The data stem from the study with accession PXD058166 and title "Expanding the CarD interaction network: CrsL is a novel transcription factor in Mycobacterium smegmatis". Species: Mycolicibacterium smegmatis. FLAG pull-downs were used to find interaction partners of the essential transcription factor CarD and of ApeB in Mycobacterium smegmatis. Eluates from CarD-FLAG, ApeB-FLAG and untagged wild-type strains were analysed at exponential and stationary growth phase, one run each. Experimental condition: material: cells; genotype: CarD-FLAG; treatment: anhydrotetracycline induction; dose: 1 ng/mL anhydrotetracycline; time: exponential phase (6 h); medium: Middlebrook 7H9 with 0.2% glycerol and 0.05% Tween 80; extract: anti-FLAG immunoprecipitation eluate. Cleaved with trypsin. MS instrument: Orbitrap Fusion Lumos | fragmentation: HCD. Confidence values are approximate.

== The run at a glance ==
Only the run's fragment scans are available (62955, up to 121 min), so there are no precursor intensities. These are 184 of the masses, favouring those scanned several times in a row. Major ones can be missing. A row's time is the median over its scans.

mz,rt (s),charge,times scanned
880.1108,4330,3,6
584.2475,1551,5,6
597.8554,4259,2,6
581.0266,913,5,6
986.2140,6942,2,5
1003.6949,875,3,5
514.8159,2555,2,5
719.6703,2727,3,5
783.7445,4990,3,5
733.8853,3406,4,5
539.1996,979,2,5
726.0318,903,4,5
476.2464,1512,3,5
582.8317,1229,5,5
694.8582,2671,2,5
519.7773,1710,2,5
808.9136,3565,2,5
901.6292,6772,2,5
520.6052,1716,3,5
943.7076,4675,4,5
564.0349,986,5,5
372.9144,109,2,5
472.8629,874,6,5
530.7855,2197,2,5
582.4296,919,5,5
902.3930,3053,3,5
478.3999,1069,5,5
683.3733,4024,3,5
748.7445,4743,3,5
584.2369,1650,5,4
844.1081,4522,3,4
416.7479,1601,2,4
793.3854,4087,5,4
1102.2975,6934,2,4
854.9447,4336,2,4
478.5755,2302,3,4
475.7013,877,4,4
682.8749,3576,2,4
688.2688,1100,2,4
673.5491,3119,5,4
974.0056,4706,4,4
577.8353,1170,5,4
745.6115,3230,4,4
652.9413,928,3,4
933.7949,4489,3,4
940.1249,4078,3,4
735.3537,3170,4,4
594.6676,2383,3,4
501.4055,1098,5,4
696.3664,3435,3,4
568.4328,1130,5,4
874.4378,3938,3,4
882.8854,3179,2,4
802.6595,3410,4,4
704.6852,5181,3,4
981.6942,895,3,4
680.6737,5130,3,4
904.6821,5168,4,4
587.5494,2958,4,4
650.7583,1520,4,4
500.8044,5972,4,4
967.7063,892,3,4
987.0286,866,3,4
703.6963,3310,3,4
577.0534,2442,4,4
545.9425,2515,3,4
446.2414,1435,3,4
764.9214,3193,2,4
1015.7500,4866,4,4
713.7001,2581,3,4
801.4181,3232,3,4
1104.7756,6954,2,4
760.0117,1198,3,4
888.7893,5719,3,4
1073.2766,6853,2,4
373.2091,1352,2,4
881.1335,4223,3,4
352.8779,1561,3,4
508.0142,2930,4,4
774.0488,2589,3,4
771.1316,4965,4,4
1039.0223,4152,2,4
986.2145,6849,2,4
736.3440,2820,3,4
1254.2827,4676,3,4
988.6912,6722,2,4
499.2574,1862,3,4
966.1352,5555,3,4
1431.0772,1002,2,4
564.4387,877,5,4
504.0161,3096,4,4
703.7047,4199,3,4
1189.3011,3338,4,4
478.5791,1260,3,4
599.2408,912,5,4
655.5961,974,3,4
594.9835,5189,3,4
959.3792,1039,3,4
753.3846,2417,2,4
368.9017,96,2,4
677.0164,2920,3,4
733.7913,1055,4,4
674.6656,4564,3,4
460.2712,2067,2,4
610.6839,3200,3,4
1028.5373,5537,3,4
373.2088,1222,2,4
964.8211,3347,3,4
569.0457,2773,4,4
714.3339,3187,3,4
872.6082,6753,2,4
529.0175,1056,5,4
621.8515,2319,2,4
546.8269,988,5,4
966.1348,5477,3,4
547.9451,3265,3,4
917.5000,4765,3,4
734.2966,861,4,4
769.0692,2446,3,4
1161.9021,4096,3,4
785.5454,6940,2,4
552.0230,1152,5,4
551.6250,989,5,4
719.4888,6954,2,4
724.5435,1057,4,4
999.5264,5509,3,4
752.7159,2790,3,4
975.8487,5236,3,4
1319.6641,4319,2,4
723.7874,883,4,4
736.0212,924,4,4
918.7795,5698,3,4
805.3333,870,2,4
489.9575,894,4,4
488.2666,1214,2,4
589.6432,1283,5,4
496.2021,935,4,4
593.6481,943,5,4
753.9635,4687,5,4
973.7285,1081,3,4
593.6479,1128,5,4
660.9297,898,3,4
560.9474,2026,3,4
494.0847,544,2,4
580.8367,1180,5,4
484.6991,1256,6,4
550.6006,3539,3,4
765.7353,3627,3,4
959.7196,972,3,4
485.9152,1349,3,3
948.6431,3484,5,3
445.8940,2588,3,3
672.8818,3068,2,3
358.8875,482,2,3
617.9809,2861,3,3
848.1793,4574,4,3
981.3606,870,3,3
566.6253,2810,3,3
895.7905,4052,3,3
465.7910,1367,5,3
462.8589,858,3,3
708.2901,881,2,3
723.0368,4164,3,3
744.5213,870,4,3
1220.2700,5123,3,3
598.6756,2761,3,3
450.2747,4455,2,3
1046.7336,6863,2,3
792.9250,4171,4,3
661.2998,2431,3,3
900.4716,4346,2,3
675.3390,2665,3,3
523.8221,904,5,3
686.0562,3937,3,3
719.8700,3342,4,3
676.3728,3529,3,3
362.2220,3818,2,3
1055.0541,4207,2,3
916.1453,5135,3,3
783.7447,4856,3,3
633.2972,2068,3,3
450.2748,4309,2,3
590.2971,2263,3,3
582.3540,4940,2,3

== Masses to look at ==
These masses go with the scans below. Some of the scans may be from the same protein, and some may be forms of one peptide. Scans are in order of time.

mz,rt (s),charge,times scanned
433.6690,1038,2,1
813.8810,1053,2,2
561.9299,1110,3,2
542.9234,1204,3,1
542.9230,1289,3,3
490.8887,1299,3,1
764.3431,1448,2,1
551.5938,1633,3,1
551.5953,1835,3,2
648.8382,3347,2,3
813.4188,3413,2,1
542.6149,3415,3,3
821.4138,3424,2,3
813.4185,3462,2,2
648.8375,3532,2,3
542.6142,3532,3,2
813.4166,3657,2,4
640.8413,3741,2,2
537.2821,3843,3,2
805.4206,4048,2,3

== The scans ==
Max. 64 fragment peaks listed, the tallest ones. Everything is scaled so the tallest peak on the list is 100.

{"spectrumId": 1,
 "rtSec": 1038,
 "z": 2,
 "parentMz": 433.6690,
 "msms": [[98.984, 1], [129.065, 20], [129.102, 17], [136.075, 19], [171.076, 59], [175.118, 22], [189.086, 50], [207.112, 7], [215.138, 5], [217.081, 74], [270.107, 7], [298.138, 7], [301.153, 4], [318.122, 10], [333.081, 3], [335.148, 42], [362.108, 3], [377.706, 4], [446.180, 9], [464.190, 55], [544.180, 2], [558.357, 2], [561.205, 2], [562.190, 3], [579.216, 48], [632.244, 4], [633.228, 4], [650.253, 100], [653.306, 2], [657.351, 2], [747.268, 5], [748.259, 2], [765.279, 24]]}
Best candidate: TDADEC(+57.02)R [confident]
Peak assignments: 175.12 is y1 | 335.15 is y2 | 464.19 is y3 | 579.22 is y4 | 650.25 is y5 | 765.28 is y6 | 217.08 is b2 | 318.12 is y2-NH3 | 446.18 is y3-H2O | 561.21 is y4-H2O | 562.19 is y4-NH3 | 632.24 is y5-H2O | 633.23 is y5-NH3 | 747.27 is y6-H2O | 748.26 is y6-NH3 | 270.11 is b3-H2O | 189.09 is a2

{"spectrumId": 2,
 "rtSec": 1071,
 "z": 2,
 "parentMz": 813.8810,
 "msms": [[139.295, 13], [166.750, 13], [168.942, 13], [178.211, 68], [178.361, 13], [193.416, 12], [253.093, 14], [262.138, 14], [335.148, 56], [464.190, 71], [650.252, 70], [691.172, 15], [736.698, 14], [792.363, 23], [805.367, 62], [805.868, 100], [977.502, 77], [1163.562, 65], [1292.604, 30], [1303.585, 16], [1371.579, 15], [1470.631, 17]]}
Compared with scan 1, the neutral mass is about 760.42 Da heavier. The peaks in common include that scan's y2, y3 and y5. Shifted by that mass: scan 1's b2 to 977.50 (b9 here).
Best candidate: RVVATYATDADEC(+57.02)R [probable]
Peak assignments: 335.15 is y2 | 464.19 is y3 | 650.25 is y5 | 1371.58 is y12 | 977.50 is b9 | 1163.56 is b11 | 1292.60 is b12 | 805.37 is precursor-NH3++ | 805.87 is precursor-NH3++ isotope

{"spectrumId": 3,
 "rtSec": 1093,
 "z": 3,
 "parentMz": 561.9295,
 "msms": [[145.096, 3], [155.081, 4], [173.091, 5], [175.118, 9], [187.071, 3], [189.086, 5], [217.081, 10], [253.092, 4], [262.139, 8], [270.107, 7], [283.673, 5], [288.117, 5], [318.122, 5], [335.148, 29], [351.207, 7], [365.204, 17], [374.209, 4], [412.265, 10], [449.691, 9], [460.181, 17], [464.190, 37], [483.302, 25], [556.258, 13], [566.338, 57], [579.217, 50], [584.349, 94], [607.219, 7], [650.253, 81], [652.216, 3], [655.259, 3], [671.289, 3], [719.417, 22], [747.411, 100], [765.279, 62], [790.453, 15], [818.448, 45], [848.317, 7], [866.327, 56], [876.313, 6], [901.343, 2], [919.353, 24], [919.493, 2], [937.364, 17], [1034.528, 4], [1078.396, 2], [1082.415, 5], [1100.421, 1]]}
Compared with scan 2, the neutral mass is about 57.02 Da heavier. The peaks in common include that scan's y2, y3 and y5. Moved by the same mass: that scan's b9 to 1034.53.
Best candidate: (+57.02)-RVVATYATDADEC(+57.02)R [likely]
Peak assignments: 175.12 is y1 | 335.15 is y2 | 464.19 is y3 | 579.22 is y4 | 650.25 is y5 | 765.28 is y6 | 866.33 is y7 | 937.36 is y8 | 1100.42 is y9 | 412.27 is b3 | 483.30 is b4 | 584.35 is b5 | 747.41 is b6 | 374.21 is b6++ | 818.45 is b7 | 919.49 is b8 | 1034.53 is b9 | 318.12 is y2-NH3 | 848.32 is y7-H2O | 919.35 is y8-H2O | 460.18 is y8-H2O++ | 1082.42 is y9-H2O | 566.34 is b5-H2O | 283.67 is b5-H2O++ | 365.20 is b6-H2O++ | 719.42 is a6 | 790.45 is a7 | 145.10 is internal AT-CO | 155.08 is internal AT-H2O | 173.09 is internal AT | 187.07 is internal DA | 189.09 is internal TD-CO | 217.08 is internal TD | 270.11 is internal ATD-H2O | 288.12 is internal ATD

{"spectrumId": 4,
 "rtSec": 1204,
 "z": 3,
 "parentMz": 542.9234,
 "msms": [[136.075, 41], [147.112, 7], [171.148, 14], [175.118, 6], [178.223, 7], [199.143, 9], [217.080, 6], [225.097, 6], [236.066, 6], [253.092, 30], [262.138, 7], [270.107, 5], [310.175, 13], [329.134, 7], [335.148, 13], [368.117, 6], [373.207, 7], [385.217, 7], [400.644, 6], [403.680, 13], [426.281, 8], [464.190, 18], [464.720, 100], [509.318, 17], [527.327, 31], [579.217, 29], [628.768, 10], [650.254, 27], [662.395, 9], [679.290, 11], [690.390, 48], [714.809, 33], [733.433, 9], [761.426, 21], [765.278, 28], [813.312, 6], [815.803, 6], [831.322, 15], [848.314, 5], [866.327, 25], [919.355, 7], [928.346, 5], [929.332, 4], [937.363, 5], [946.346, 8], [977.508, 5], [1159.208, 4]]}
The same neutral mass as scan 2, in a different charge state, but 2 min later. Shared peaks include that scan's b9, y2, y3 and y5.
Best candidate: RVVATYATDADEC(+57.02)R [confident]
Peak assignments: 175.12 is y1 | 335.15 is y2 | 464.19 is y3 | 579.22 is y4 | 650.25 is y5 | 765.28 is y6 | 866.33 is y7 | 937.36 is y8 | 426.28 is b4 | 527.33 is b5 | 690.39 is b6 | 761.43 is b7 | 977.51 is b9 | 848.31 is y7-H2O | 919.36 is y8-H2O | 509.32 is b5-H2O | 662.40 is a6 | 733.43 is a7 | 171.15 is internal VV-CO | 199.14 is internal VV | 217.08 is internal TD | 136.08 is imm. Y

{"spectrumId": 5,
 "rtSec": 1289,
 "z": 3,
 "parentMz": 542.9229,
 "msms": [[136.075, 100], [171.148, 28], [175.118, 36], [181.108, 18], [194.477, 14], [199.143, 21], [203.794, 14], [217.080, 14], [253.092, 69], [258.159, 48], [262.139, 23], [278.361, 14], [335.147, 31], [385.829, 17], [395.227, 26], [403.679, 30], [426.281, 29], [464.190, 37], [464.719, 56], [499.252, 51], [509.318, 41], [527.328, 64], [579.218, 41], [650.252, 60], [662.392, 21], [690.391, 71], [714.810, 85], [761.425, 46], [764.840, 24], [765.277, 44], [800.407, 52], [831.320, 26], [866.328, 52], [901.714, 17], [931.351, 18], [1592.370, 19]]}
The same neutral mass as scan 2, in a different charge state, but 4 min later. Recurring here: scan 2's y2, y3 and y5.
Best candidate: RVVATYATDADEC(+57.02)R [confident]
Peak assignments: 175.12 is y1 | 335.15 is y2 | 464.19 is y3 | 579.22 is y4 | 650.25 is y5 | 765.28 is y6 | 866.33 is y7 | 426.28 is b4 | 527.33 is b5 | 690.39 is b6 | 761.43 is b7 | 509.32 is b5-H2O | 662.39 is a6 | 171.15 is internal VV-CO | 199.14 is internal VV | 217.08 is internal TD | 136.08 is imm. Y

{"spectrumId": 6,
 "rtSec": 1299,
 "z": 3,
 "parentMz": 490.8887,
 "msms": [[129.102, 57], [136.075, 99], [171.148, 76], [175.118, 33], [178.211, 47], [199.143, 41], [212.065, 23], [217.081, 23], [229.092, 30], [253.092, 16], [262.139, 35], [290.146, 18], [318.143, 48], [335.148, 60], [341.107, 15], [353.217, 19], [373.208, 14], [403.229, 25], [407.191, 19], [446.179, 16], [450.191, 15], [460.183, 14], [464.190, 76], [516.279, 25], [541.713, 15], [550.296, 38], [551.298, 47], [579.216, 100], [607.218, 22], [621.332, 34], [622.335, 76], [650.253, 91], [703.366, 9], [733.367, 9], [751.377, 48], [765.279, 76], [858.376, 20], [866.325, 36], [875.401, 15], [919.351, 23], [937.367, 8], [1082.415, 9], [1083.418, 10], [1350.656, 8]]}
Relative to scan 5, the neutral mass is about 156.10 Da lighter. The peaks in common include scan 5's y1, y2, y3, y4, y5, y6 and y7.
Best candidate: VVATYATDADEC(+57.02)R [confident]
Peak assignments: 175.12 is y1 | 335.15 is y2 | 464.19 is y3 | 579.22 is y4 | 650.25 is y5 | 765.28 is y6 | 866.33 is y7 | 937.37 is y8 | 199.14 is b2 | 446.18 is y3-H2O | 919.35 is y8-H2O | 460.18 is y8-H2O++ | 1082.42 is y9-H2O | 541.71 is y9-H2O++ | 353.22 is b4-H2O | 516.28 is b5-H2O | 171.15 is a2 | 217.08 is internal TD | 407.19 is internal ATYA | 136.08 is imm. Y | 1083.42 is y9-H2O isotope

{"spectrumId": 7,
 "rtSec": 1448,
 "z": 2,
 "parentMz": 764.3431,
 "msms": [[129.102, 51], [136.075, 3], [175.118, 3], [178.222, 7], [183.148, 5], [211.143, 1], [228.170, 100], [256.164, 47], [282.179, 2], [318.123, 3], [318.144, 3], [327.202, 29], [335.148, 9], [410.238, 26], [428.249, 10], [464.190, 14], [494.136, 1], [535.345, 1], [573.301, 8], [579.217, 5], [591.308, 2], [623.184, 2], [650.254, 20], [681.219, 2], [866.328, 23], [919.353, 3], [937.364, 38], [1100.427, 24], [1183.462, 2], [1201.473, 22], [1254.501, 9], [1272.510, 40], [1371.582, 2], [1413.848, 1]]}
Compared with scan 6, this peptide measures about 57.03 Da heavier. Recurring here: that scan's y1, y2, y3, y4, y5, y7 and y8. Shifted by that mass: that scan's b2 to 256.16.
Best candidate: (+57.02)-VVATYATDADEC(+57.02)R [likely]
Peak assignments: 175.12 is y1 | 335.15 is y2 | 464.19 is y3 | 579.22 is y4 | 650.25 is y5 | 866.33 is y7 | 937.36 is y8 | 1100.43 is y9 | 1201.47 is y10 | 1272.51 is y11 | 1371.58 is y12 | 256.16 is b2 | 327.20 is b3 | 428.25 is b4 | 591.31 is b5 | 318.12 is y2-NH3 | 919.35 is y8-H2O | 1183.46 is y10-H2O | 1254.50 is y11-H2O | 410.24 is b4-H2O | 573.30 is b5-H2O | 129.10 is a1 | 228.17 is a2 | 136.08 is imm. Y

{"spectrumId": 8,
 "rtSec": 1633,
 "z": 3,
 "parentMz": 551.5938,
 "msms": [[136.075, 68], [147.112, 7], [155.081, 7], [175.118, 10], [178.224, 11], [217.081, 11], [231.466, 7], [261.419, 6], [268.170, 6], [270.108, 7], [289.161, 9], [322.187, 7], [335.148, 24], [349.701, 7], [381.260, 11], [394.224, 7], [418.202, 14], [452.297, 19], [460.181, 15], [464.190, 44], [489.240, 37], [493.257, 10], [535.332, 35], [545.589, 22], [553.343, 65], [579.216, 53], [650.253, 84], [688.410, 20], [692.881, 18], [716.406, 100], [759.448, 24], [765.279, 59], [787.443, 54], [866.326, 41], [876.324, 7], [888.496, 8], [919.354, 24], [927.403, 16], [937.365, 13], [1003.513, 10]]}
Against scan 4, the neutral mass is about 26.01 Da heavier. The peaks in common include scan 4's y1, y2, y3, y4, y5, y6, y7 and y8. Moved by the same mass: that scan's b4 to 452.30, b5 to 553.34, b6 to 716.41, b7 to 787.44, b9 to 1003.51.
Best candidate: (+26.02)-RVVATYATDADEC(+57.02)R [probable]
Peak assignments: 175.12 is y1 | 335.15 is y2 | 464.19 is y3 | 579.22 is y4 | 650.25 is y5 | 765.28 is y6 | 866.33 is y7 | 937.37 is y8 | 381.26 is b3 | 452.30 is b4 | 553.34 is b5 | 716.41 is b6 | 787.44 is b7 | 394.22 is b7++ | 888.50 is b8 | 1003.51 is b9 | 919.35 is y8-H2O | 460.18 is y8-H2O++ | 535.33 is b5-H2O | 268.17 is b5-H2O++ | 349.70 is b6-H2O++ | 493.26 is b9-H2O++ | 688.41 is a6 | 759.45 is a7 | 545.59 is precursor-H2O+++ | 217.08 is internal TD | 136.08 is imm. Y

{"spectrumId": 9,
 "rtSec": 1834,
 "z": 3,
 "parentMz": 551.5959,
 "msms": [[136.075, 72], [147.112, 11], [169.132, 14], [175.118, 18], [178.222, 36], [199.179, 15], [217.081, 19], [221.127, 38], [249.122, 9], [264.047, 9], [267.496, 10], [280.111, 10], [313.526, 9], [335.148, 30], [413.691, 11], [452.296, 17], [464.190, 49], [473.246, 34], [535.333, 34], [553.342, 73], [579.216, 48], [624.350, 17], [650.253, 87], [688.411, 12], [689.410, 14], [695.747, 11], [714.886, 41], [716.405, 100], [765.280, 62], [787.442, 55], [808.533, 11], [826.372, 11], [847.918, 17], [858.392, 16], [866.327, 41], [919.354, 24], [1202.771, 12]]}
Same precursor as scan 8, but 3 min later. Recurring here: scan 8's b7, y1, y2, y3, y4, y5, y6 and y7.
Best candidate: (+26.02)-RVVATYATDADEC(+57.02)R [probable]
Peak assignments: 175.12 is y1 | 335.15 is y2 | 464.19 is y3 | 579.22 is y4 | 650.25 is y5 | 765.28 is y6 | 866.33 is y7 | 452.30 is b4 | 553.34 is b5 | 716.41 is b6 | 787.44 is b7 | 919.35 is y8-H2O | 535.33 is b5-H2O | 688.41 is a6 | 217.08 is internal TD | 136.08 is imm. Y

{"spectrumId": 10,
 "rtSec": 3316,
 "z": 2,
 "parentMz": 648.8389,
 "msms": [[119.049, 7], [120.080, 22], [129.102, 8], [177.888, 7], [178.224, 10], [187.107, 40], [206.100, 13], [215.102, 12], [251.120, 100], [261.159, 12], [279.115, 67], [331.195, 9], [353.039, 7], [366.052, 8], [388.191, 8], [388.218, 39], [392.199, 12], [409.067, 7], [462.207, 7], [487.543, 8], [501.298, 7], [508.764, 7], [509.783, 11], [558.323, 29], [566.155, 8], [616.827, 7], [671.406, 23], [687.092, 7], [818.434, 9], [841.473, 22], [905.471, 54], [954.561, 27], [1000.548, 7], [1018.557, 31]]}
Best candidate: MFLSM(+15.99)LGIGPSK [confident]
Peak assignments: 331.20 is y3 | 388.22 is y4 | 501.30 is y5 | 558.32 is y6 | 671.41 is y7 | 818.43 is y8 | 905.47 is y9 | 1018.56 is y10 | 509.78 is y10++ | 279.12 is b2 | 392.20 is b3 | 129.10 is y1-H2O | 841.47 is y9-CH4SO | 954.56 is y10-CH4SO | 1000.55 is y10-H2O | 251.12 is a2 | 261.16 is internal FL | 120.08 is imm. F

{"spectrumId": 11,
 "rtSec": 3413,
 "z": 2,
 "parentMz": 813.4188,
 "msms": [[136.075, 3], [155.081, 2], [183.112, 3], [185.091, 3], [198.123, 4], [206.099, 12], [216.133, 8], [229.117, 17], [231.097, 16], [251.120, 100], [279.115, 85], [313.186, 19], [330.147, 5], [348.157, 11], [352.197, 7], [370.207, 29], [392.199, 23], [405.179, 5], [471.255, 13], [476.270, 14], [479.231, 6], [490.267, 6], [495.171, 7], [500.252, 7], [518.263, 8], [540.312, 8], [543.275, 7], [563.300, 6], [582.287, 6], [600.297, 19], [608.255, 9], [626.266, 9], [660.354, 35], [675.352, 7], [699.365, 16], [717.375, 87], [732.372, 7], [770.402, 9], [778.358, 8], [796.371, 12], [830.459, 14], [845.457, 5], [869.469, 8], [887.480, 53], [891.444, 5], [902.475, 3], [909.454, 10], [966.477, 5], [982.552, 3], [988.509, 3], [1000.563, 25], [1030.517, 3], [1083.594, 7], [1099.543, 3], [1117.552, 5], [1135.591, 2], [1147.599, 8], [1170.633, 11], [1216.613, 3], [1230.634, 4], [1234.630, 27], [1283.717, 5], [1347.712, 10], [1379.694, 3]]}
Relative to scan 10, this peptide measures about 329.16 Da heavier. Recurring here: that scan's b2 and b3. Shifted by that mass: scan 10's y3 to 660.35 (y6 here), y4 to 717.38 (y7 here), y5 to 830.46 (y8 here), y6 to 887.48 (y9 here), y7 to 1000.56 (y10 here).
Best candidate: MFLSM(+15.99)LGIGPSKTEV [confident]
Peak assignments: 476.27 is y4 | 563.30 is y5 | 660.35 is y6 | 717.38 is y7 | 830.46 is y8 | 887.48 is y9 | 1000.56 is y10 | 1147.60 is y11 | 1234.63 is y12 | 1347.71 is y13 | 279.12 is b2 | 392.20 is b3 | 479.23 is b4 | 626.27 is b5 | 796.37 is b7 | 909.45 is b8 | 966.48 is b9 | 1379.69 is b13 | 229.12 is y2-H2O | 699.37 is y7-H2O | 869.47 is y9-H2O | 982.55 is y10-H2O | 1083.59 is y11-CH4SO | 1170.63 is y12-CH4SO | 1216.61 is y12-H2O | 1283.72 is y13-CH4SO | 608.26 is b5-H2O | 675.35 is b6-CH4SO | 732.37 is b7-CH4SO | 778.36 is b7-H2O | 845.46 is b8-CH4SO | 891.44 is b8-H2O | 902.48 is b9-CH4SO | 251.12 is a2 | 155.08 is internal GP | 185.09 is internal PS | 198.12 is internal SK-H2O | 216.13 is internal SK | 231.10 is internal TE | 313.19 is internal PSK | 330.15 is internal LSM(+15.99)-H2O | 348.16 is internal LSM(+15.99) | 370.21 is internal GPSK | 405.18 is internal SM(+15.99)LG | 543.28 is internal PSKTE

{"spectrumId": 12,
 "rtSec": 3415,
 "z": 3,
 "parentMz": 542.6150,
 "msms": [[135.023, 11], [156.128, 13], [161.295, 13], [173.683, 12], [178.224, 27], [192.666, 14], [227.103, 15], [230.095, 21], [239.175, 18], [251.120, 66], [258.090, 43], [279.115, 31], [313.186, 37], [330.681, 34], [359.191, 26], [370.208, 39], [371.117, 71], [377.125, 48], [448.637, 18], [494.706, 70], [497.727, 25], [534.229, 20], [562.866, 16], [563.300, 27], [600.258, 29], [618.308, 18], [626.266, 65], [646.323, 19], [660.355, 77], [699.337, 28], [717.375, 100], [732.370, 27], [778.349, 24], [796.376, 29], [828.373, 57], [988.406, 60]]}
Same neutral mass as scan 11, at another charge and at about the same time. The peaks in common include scan 11's b2, b5, b7, y5, y6 and y7.
Best candidate: MFLSM(+15.99)LGIGPSKTEV [probable]
Peak assignments: 563.30 is y5 | 660.36 is y6 | 330.68 is y6++ | 717.38 is y7 | 359.19 is y7++ | 279.12 is b2 | 626.27 is b5 | 796.38 is b7 | 732.37 is b7-CH4SO | 251.12 is a2 | 313.19 is internal PSK | 370.21 is internal GPSK

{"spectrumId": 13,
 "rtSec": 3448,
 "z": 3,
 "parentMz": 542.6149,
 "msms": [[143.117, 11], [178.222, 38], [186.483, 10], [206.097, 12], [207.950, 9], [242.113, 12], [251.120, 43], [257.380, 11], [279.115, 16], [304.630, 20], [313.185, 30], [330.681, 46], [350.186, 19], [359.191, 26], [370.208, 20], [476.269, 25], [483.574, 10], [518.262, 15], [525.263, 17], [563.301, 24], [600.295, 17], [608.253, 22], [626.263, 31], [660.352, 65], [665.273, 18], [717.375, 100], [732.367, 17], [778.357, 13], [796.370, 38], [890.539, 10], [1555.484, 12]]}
The same neutral mass as scan 11, at another charge. The peaks in common include scan 11's b2, b5, b7, y4, y5, y6 and y7.
Best candidate: MFLSM(+15.99)LGIGPSKTEV [probable]; alternatively M(+15.99)FLSMLGIGPSKTEV [unlikely]
The peaks do not settle the modification site.
Peak assignments under the best match: 476.27 is y4 | 563.30 is y5 | 660.35 is y6 | 330.68 is y6++ | 717.38 is y7 | 359.19 is y7++ | 279.12 is b2 | 626.26 is b5 | 796.37 is b7 | 350.19 is y7-H2O++ | 608.25 is b5-H2O | 732.37 is b7-CH4SO | 778.36 is b7-H2O | 251.12 is a2 | 242.11 is internal GPS | 313.19 is internal PSK | 370.21 is internal GPSK

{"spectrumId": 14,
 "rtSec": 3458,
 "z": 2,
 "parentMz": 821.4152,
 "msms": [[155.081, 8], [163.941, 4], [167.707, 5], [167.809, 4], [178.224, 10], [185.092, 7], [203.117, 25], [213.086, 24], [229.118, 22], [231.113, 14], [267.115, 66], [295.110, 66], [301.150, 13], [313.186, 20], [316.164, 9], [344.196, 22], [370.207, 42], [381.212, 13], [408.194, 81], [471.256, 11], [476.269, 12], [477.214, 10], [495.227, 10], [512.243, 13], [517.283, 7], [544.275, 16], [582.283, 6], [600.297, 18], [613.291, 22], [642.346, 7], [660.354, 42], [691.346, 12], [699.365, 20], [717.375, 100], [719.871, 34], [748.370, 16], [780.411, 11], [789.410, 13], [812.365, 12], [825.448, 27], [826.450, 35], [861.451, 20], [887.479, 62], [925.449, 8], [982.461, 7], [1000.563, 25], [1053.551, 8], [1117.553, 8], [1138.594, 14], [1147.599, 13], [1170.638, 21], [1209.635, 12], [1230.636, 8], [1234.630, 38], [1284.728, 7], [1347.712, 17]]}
Against scan 12, this peptide measures about 15.99 Da heavier. Shared peaks include scan 12's y6 and y7. Moved by the same mass: scan 12's b2 to 295.11, b7 to 812.37.
Best candidate: M(+15.99)FLSM(+15.99)LGIGPSKTEV [confident]
Peak assignments: 476.27 is y4 | 660.35 is y6 | 717.38 is y7 | 887.48 is y9 | 1000.56 is y10 | 1147.60 is y11 | 1234.63 is y12 | 1347.71 is y13 | 295.11 is b2 | 408.19 is b3 | 495.23 is b4 | 812.37 is b7 | 925.45 is b8 | 982.46 is b9 | 229.12 is y2-H2O | 642.35 is y6-H2O | 699.37 is y7-H2O | 1170.64 is y12-CH4SO | 231.11 is b2-CH4SO | 344.20 is b3-CH4SO | 477.21 is b4-H2O | 691.35 is b6-CH4SO | 748.37 is b7-CH4SO | 861.45 is b8-CH4SO | 267.12 is a2 | 789.41 is precursor-CH4SO++ | 155.08 is internal GP | 185.09 is internal PS | 313.19 is internal PSK | 370.21 is internal GPSK

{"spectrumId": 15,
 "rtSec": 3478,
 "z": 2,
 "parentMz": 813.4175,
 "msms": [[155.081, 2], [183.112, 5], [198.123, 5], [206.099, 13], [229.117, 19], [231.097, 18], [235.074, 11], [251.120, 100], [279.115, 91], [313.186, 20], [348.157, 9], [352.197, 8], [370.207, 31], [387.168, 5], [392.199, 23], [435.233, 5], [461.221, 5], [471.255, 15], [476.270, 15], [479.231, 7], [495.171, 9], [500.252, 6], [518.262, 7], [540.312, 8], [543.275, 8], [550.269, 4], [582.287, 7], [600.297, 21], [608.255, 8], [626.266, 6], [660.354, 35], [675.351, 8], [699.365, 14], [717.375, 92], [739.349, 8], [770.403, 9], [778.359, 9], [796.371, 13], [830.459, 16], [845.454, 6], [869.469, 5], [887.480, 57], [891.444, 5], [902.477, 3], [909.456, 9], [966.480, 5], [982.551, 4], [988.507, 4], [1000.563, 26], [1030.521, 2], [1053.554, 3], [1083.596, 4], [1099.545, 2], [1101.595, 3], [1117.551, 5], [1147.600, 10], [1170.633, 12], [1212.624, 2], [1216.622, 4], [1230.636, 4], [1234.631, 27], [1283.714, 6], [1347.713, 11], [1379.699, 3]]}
The same neutral mass as scan 13, in a different charge state and at about the same time. Shared peaks include that scan's b2, b5, b7, y4, y6 and y7.
Best candidate: MFLSM(+15.99)LGIGPSKTEV [confident]
Peak assignments: 476.27 is y4 | 660.35 is y6 | 717.38 is y7 | 830.46 is y8 | 887.48 is y9 | 1000.56 is y10 | 1147.60 is y11 | 1234.63 is y12 | 1347.71 is y13 | 279.12 is b2 | 392.20 is b3 | 479.23 is b4 | 626.27 is b5 | 739.35 is b6 | 796.37 is b7 | 909.46 is b8 | 966.48 is b9 | 1379.70 is b13 | 229.12 is y2-H2O | 699.37 is y7-H2O | 869.47 is y9-H2O | 982.55 is y10-H2O | 1083.60 is y11-CH4SO | 1170.63 is y12-CH4SO | 1216.62 is y12-H2O | 1283.71 is y13-CH4SO | 461.22 is b4-H2O | 608.26 is b5-H2O | 675.35 is b6-CH4SO | 778.36 is b7-H2O | 845.45 is b8-CH4SO | 891.44 is b8-H2O | 902.48 is b9-CH4SO | 251.12 is a2 | 155.08 is internal GP | 231.10 is internal TE | 235.07 is internal SM(+15.99) | 313.19 is internal PSK | 348.16 is internal LSM(+15.99) | 370.21 is internal GPSK | 543.28 is internal PSKTE

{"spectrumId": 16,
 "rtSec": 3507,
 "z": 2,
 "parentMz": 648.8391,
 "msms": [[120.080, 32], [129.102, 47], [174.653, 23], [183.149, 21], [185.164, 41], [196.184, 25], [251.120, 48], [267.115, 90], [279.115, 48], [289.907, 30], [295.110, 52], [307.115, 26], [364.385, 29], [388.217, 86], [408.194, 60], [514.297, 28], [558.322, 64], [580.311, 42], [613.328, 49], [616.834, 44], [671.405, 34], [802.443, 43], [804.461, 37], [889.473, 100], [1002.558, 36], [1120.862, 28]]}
Same precursor as scan 10, but 3 min later. A modification may sit on another residue here, which would move the fragments between the two sites. The peaks in common include scan 10's y4, y6 and y7.
Best candidate: M(+15.99)FLSMLGIGPSK [confident]
Peak assignments: 388.22 is y4 | 558.32 is y6 | 671.41 is y7 | 802.44 is y8 | 889.47 is y9 | 1002.56 is y10 | 295.11 is b2 | 408.19 is b3 | 129.10 is y1-H2O | 267.12 is a2 | 616.83 is precursor-CH4SO++ | 120.08 is imm. F

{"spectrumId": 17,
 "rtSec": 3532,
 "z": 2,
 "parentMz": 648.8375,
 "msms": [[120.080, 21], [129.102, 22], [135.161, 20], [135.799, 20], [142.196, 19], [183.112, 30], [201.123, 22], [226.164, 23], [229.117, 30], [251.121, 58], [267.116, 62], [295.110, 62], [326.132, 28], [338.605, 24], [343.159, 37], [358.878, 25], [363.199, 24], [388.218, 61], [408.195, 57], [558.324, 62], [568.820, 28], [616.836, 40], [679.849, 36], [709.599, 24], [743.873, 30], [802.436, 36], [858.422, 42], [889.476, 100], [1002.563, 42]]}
Same precursor as scan 16 and at about the same time. The peaks in common include that scan's b2, b3, y4, y6, y9 and y10.
Best candidate: M(+15.99)FLSMLGIGPSK [probable]
Peak assignments: 388.22 is y4 | 558.32 is y6 | 889.48 is y9 | 1002.56 is y10 | 295.11 is b2 | 408.20 is b3 | 129.10 is y1-H2O | 267.12 is a2 | 616.84 is precursor-CH4SO++ | 183.11 is internal LS-H2O | 201.12 is internal LS | 120.08 is imm. F

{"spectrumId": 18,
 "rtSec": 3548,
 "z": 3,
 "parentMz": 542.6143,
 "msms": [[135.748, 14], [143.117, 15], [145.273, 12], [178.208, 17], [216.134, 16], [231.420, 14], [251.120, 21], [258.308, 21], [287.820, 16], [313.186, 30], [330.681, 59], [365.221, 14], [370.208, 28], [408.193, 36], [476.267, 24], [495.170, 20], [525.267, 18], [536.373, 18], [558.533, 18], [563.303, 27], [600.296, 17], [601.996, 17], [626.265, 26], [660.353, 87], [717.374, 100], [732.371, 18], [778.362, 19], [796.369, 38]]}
The same neutral mass as scan 15, in a different charge state. A modification may sit on another residue here, which would move the fragments between the two sites. Shared peaks include that scan's b5, b7, y4, y6 and y7.
Best candidate: M(+15.99)FLSMLGIGPSKTEV [probable]
Peak assignments: 476.27 is y4 | 563.30 is y5 | 660.35 is y6 | 330.68 is y6++ | 717.37 is y7 | 408.19 is b3 | 626.27 is b5 | 796.37 is b7 | 732.37 is b7-CH4SO | 778.36 is b7-H2O | 216.13 is internal SK | 313.19 is internal PSK | 370.21 is internal GPSK

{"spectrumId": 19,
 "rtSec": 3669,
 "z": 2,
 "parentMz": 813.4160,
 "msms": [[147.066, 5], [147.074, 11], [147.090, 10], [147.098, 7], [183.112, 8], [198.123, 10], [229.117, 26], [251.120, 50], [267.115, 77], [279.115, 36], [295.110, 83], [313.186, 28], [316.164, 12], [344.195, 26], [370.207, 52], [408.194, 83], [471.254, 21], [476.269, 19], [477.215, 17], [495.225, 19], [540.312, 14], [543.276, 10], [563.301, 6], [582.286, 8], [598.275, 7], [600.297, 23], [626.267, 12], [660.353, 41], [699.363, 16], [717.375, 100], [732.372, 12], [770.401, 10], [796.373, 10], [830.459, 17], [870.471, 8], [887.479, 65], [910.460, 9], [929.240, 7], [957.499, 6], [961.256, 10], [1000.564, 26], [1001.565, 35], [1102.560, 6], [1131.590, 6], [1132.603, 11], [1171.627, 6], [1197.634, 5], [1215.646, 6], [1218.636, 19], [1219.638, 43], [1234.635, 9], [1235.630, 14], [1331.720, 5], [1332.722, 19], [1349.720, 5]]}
The same precursor as scan 15, but 3 min later. A modification may sit on another residue here, which would move the fragments between the two sites. Recurring here: that scan's b5, b7, y4, y6, y7, y8, y9 and y10.
Best candidate: M(+15.99)FLSMLGIGPSKTEV [confident]
Peak assignments: 476.27 is y4 | 563.30 is y5 | 660.35 is y6 | 717.38 is y7 | 830.46 is y8 | 887.48 is y9 | 1000.56 is y10 | 1218.64 is y12 | 1331.72 is y13 | 295.11 is b2 | 408.19 is b3 | 495.23 is b4 | 626.27 is b5 | 796.37 is b7 | 229.12 is y2-H2O | 699.36 is y7-H2O | 344.20 is b3-CH4SO | 477.22 is b4-H2O | 732.37 is b7-CH4SO | 267.12 is a2 | 598.28 is a5 | 313.19 is internal PSK | 370.21 is internal GPSK | 543.28 is internal PSKTE

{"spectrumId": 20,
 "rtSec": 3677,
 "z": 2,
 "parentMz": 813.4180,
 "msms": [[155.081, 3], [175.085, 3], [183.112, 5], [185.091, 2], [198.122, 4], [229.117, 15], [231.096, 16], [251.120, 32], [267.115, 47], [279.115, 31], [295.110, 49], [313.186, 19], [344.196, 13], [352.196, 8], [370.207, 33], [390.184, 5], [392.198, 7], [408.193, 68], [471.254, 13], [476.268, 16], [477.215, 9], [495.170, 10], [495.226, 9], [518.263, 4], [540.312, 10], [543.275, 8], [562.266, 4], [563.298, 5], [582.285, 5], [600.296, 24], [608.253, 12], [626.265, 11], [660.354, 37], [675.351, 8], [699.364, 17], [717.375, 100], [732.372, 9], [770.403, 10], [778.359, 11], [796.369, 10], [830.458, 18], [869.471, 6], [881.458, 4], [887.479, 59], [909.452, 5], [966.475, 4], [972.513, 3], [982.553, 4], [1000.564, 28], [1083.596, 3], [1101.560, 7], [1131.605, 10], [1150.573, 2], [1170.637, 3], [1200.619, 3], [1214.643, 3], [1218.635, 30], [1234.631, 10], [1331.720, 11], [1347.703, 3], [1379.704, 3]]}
Same neutral mass as scan 18, at another charge, but 2 min later. The peaks in common include that scan's b3, b5, b7, y4, y5, y6 and y7.
Best candidate: M(+15.99)FLSMLGIGPSKTEV [confident]
Peak assignments: 476.27 is y4 | 563.30 is y5 | 660.35 is y6 | 717.38 is y7 | 830.46 is y8 | 887.48 is y9 | 1000.56 is y10 | 1131.61 is y11 | 1218.64 is y12 | 1331.72 is y13 | 295.11 is b2 | 408.19 is b3 | 495.23 is b4 | 626.27 is b5 | 796.37 is b7 | 909.45 is b8 | 966.48 is b9 | 1379.70 is b13 | 229.12 is y2-H2O | 699.36 is y7-H2O | 869.47 is y9-H2O | 982.55 is y10-H2O | 1200.62 is y12-H2O | 344.20 is b3-CH4SO | 390.18 is b3-H2O | 477.22 is b4-H2O | 562.27 is b5-CH4SO | 608.25 is b5-H2O | 675.35 is b6-CH4SO | 732.37 is b7-CH4SO | 778.36 is b7-H2O | 267.12 is a2 | 881.46 is a8 | 155.08 is internal GP | 185.09 is internal PS | 231.10 is internal TE | 313.19 is internal PSK | 370.21 is internal GPSK | 543.28 is internal PSKTE

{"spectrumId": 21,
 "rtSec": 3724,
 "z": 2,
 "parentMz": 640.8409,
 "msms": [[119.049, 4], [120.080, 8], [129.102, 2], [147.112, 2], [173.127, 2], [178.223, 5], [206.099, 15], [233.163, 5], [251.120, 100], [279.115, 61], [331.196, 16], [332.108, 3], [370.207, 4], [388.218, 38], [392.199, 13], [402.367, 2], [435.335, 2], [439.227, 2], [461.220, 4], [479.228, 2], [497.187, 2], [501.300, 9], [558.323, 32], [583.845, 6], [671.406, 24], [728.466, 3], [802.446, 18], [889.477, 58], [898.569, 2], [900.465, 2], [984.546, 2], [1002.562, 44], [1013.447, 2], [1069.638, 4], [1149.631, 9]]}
Relative to scan 17, the neutral mass is about 15.99 Da lighter. Shared peaks include scan 17's y4, y6, y9 and y10. Shifted by that mass: that scan's b2 to 279.12, b3 to 392.20.
Best candidate: MFLSMLGIGPSK [confident]
Peak assignments: 147.11 is y1 | 331.20 is y3 | 388.22 is y4 | 501.30 is y5 | 558.32 is y6 | 671.41 is y7 | 802.45 is y8 | 889.48 is y9 | 1002.56 is y10 | 1149.63 is y11 | 279.12 is b2 | 392.20 is b3 | 479.23 is b4 | 129.10 is y1-H2O | 370.21 is y4-H2O | 984.55 is y10-H2O | 461.22 is b4-H2O | 251.12 is a2 | 120.08 is imm. F

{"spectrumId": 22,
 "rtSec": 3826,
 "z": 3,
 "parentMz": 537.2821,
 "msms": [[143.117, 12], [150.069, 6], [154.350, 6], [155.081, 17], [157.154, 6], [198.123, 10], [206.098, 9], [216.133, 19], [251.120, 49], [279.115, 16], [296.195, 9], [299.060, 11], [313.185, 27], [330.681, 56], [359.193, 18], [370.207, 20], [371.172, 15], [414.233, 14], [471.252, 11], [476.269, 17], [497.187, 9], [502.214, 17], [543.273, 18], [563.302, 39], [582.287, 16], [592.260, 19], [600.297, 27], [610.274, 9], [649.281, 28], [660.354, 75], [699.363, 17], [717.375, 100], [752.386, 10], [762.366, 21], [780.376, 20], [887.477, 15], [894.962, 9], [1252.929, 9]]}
Relative to scan 19, the neutral mass is about 15.99 Da lighter. Shared peaks include scan 19's y4, y5, y6, y7 and y9. Shifted by that mass: scan 19's b2 to 279.12, b5 to 610.27, b7 to 780.38.
Best candidate: MFLSMLGIGPSKTEV [confident]
Peak assignments: 476.27 is y4 | 563.30 is y5 | 660.35 is y6 | 330.68 is y6++ | 717.38 is y7 | 359.19 is y7++ | 887.48 is y9 | 279.12 is b2 | 610.27 is b5 | 780.38 is b7 | 699.36 is y7-H2O | 592.26 is b5-H2O | 762.37 is b7-H2O | 251.12 is a2 | 752.39 is a7 | 155.08 is internal GP | 198.12 is internal SK-H2O | 216.13 is internal SK | 313.19 is internal PSK | 370.21 is internal GPSK | 414.23 is internal PSKT | 543.27 is internal PSKTE

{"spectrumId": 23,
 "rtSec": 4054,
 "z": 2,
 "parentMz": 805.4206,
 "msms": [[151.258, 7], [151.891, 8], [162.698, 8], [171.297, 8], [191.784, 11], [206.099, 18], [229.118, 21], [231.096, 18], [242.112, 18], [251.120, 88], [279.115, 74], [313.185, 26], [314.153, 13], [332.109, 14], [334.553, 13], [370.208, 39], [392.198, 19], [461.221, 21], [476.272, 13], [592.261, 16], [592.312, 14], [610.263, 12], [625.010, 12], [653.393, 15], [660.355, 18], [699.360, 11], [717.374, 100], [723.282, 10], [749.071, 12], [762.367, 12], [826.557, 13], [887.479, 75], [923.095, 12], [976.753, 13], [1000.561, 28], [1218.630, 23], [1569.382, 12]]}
Same neutral mass as scan 22, in a different charge state, but 4 min later. Shared peaks include that scan's b2, b5, y4, y6, y7 and y9.
Best candidate: MFLSMLGIGPSKTEV [confident]
Peak assignments: 476.27 is y4 | 660.36 is y6 | 717.37 is y7 | 887.48 is y9 | 1000.56 is y10 | 1218.63 is y12 | 279.12 is b2 | 392.20 is b3 | 610.26 is b5 | 229.12 is y2-H2O | 699.36 is y7-H2O | 461.22 is b4-H2O | 592.26 is b5-H2O | 762.37 is b7-H2O | 251.12 is a2 | 231.10 is internal TE | 242.11 is internal GPS | 313.19 is internal PSK | 370.21 is internal GPSK

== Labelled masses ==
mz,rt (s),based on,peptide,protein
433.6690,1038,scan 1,TDADEC(+57.02)R,Uncharacterized protein (I7GFU6)
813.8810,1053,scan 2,RVVATYATDADEC(+57.02)R,Uncharacterized protein (I7GFU6)
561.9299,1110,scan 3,(+57.02)-RVVATYATDADEC(+57.02)R (uncertain),"Uncharacterized protein (I7GFU6), if the peptide is right"
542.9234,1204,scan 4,RVVATYATDADEC(+57.02)R,Uncharacterized protein (I7GFU6)
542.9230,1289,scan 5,RVVATYATDADEC(+57.02)R,Uncharacterized protein (I7GFU6)
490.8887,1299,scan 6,VVATYATDADEC(+57.02)R,Uncharacterized protein (I7GFU6)
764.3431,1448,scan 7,(+57.02)-VVATYATDADEC(+57.02)R (uncertain),"Uncharacterized protein (I7GFU6), if the peptide is right"
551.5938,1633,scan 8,(+26.02)-RVVATYATDADEC(+57.02)R,Uncharacterized protein (I7GFU6)
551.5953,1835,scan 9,(+26.02)-RVVATYATDADEC(+57.02)R,Uncharacterized protein (I7GFU6)
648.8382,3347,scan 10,MFLSM(+15.99)LGIGPSK,Uncharacterized protein (I7GFU6)
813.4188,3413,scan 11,MFLSM(+15.99)LGIGPSKTEV,Uncharacterized protein (I7GFU6)
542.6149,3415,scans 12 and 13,MFLSM(+15.99)LGIGPSKTEV (site uncertain),Uncharacterized protein (I7GFU6)
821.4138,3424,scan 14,M(+15.99)FLSM(+15.99)LGIGPSKTEV,Uncharacterized protein (I7GFU6)
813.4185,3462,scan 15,MFLSM(+15.99)LGIGPSKTEV,Uncharacterized protein (I7GFU6)
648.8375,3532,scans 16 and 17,M(+15.99)FLSMLGIGPSK,Uncharacterized protein (I7GFU6)
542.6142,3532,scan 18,M(+15.99)FLSMLGIGPSKTEV,Uncharacterized protein (I7GFU6)
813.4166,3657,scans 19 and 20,M(+15.99)FLSMLGIGPSKTEV,Uncharacterized protein (I7GFU6)
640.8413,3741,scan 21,MFLSMLGIGPSK,Uncharacterized protein (I7GFU6)
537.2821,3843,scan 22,MFLSMLGIGPSKTEV,Uncharacterized protein (I7GFU6)
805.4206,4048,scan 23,MFLSMLGIGPSKTEV,Uncharacterized protein (I7GFU6)

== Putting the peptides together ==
- Scans 1, 2, 4, 5, 6, 8, 9, 10, 11, 12, 13, 14, 15, 16, 17, 18, 19, 20, 21, 22 and 23: 5 peptides of Uncharacterized protein (MSMEI_5730, I7GFU6). These scans cover residues 26-54 of its 54 residues. Scans 3 and 7 may belong here too.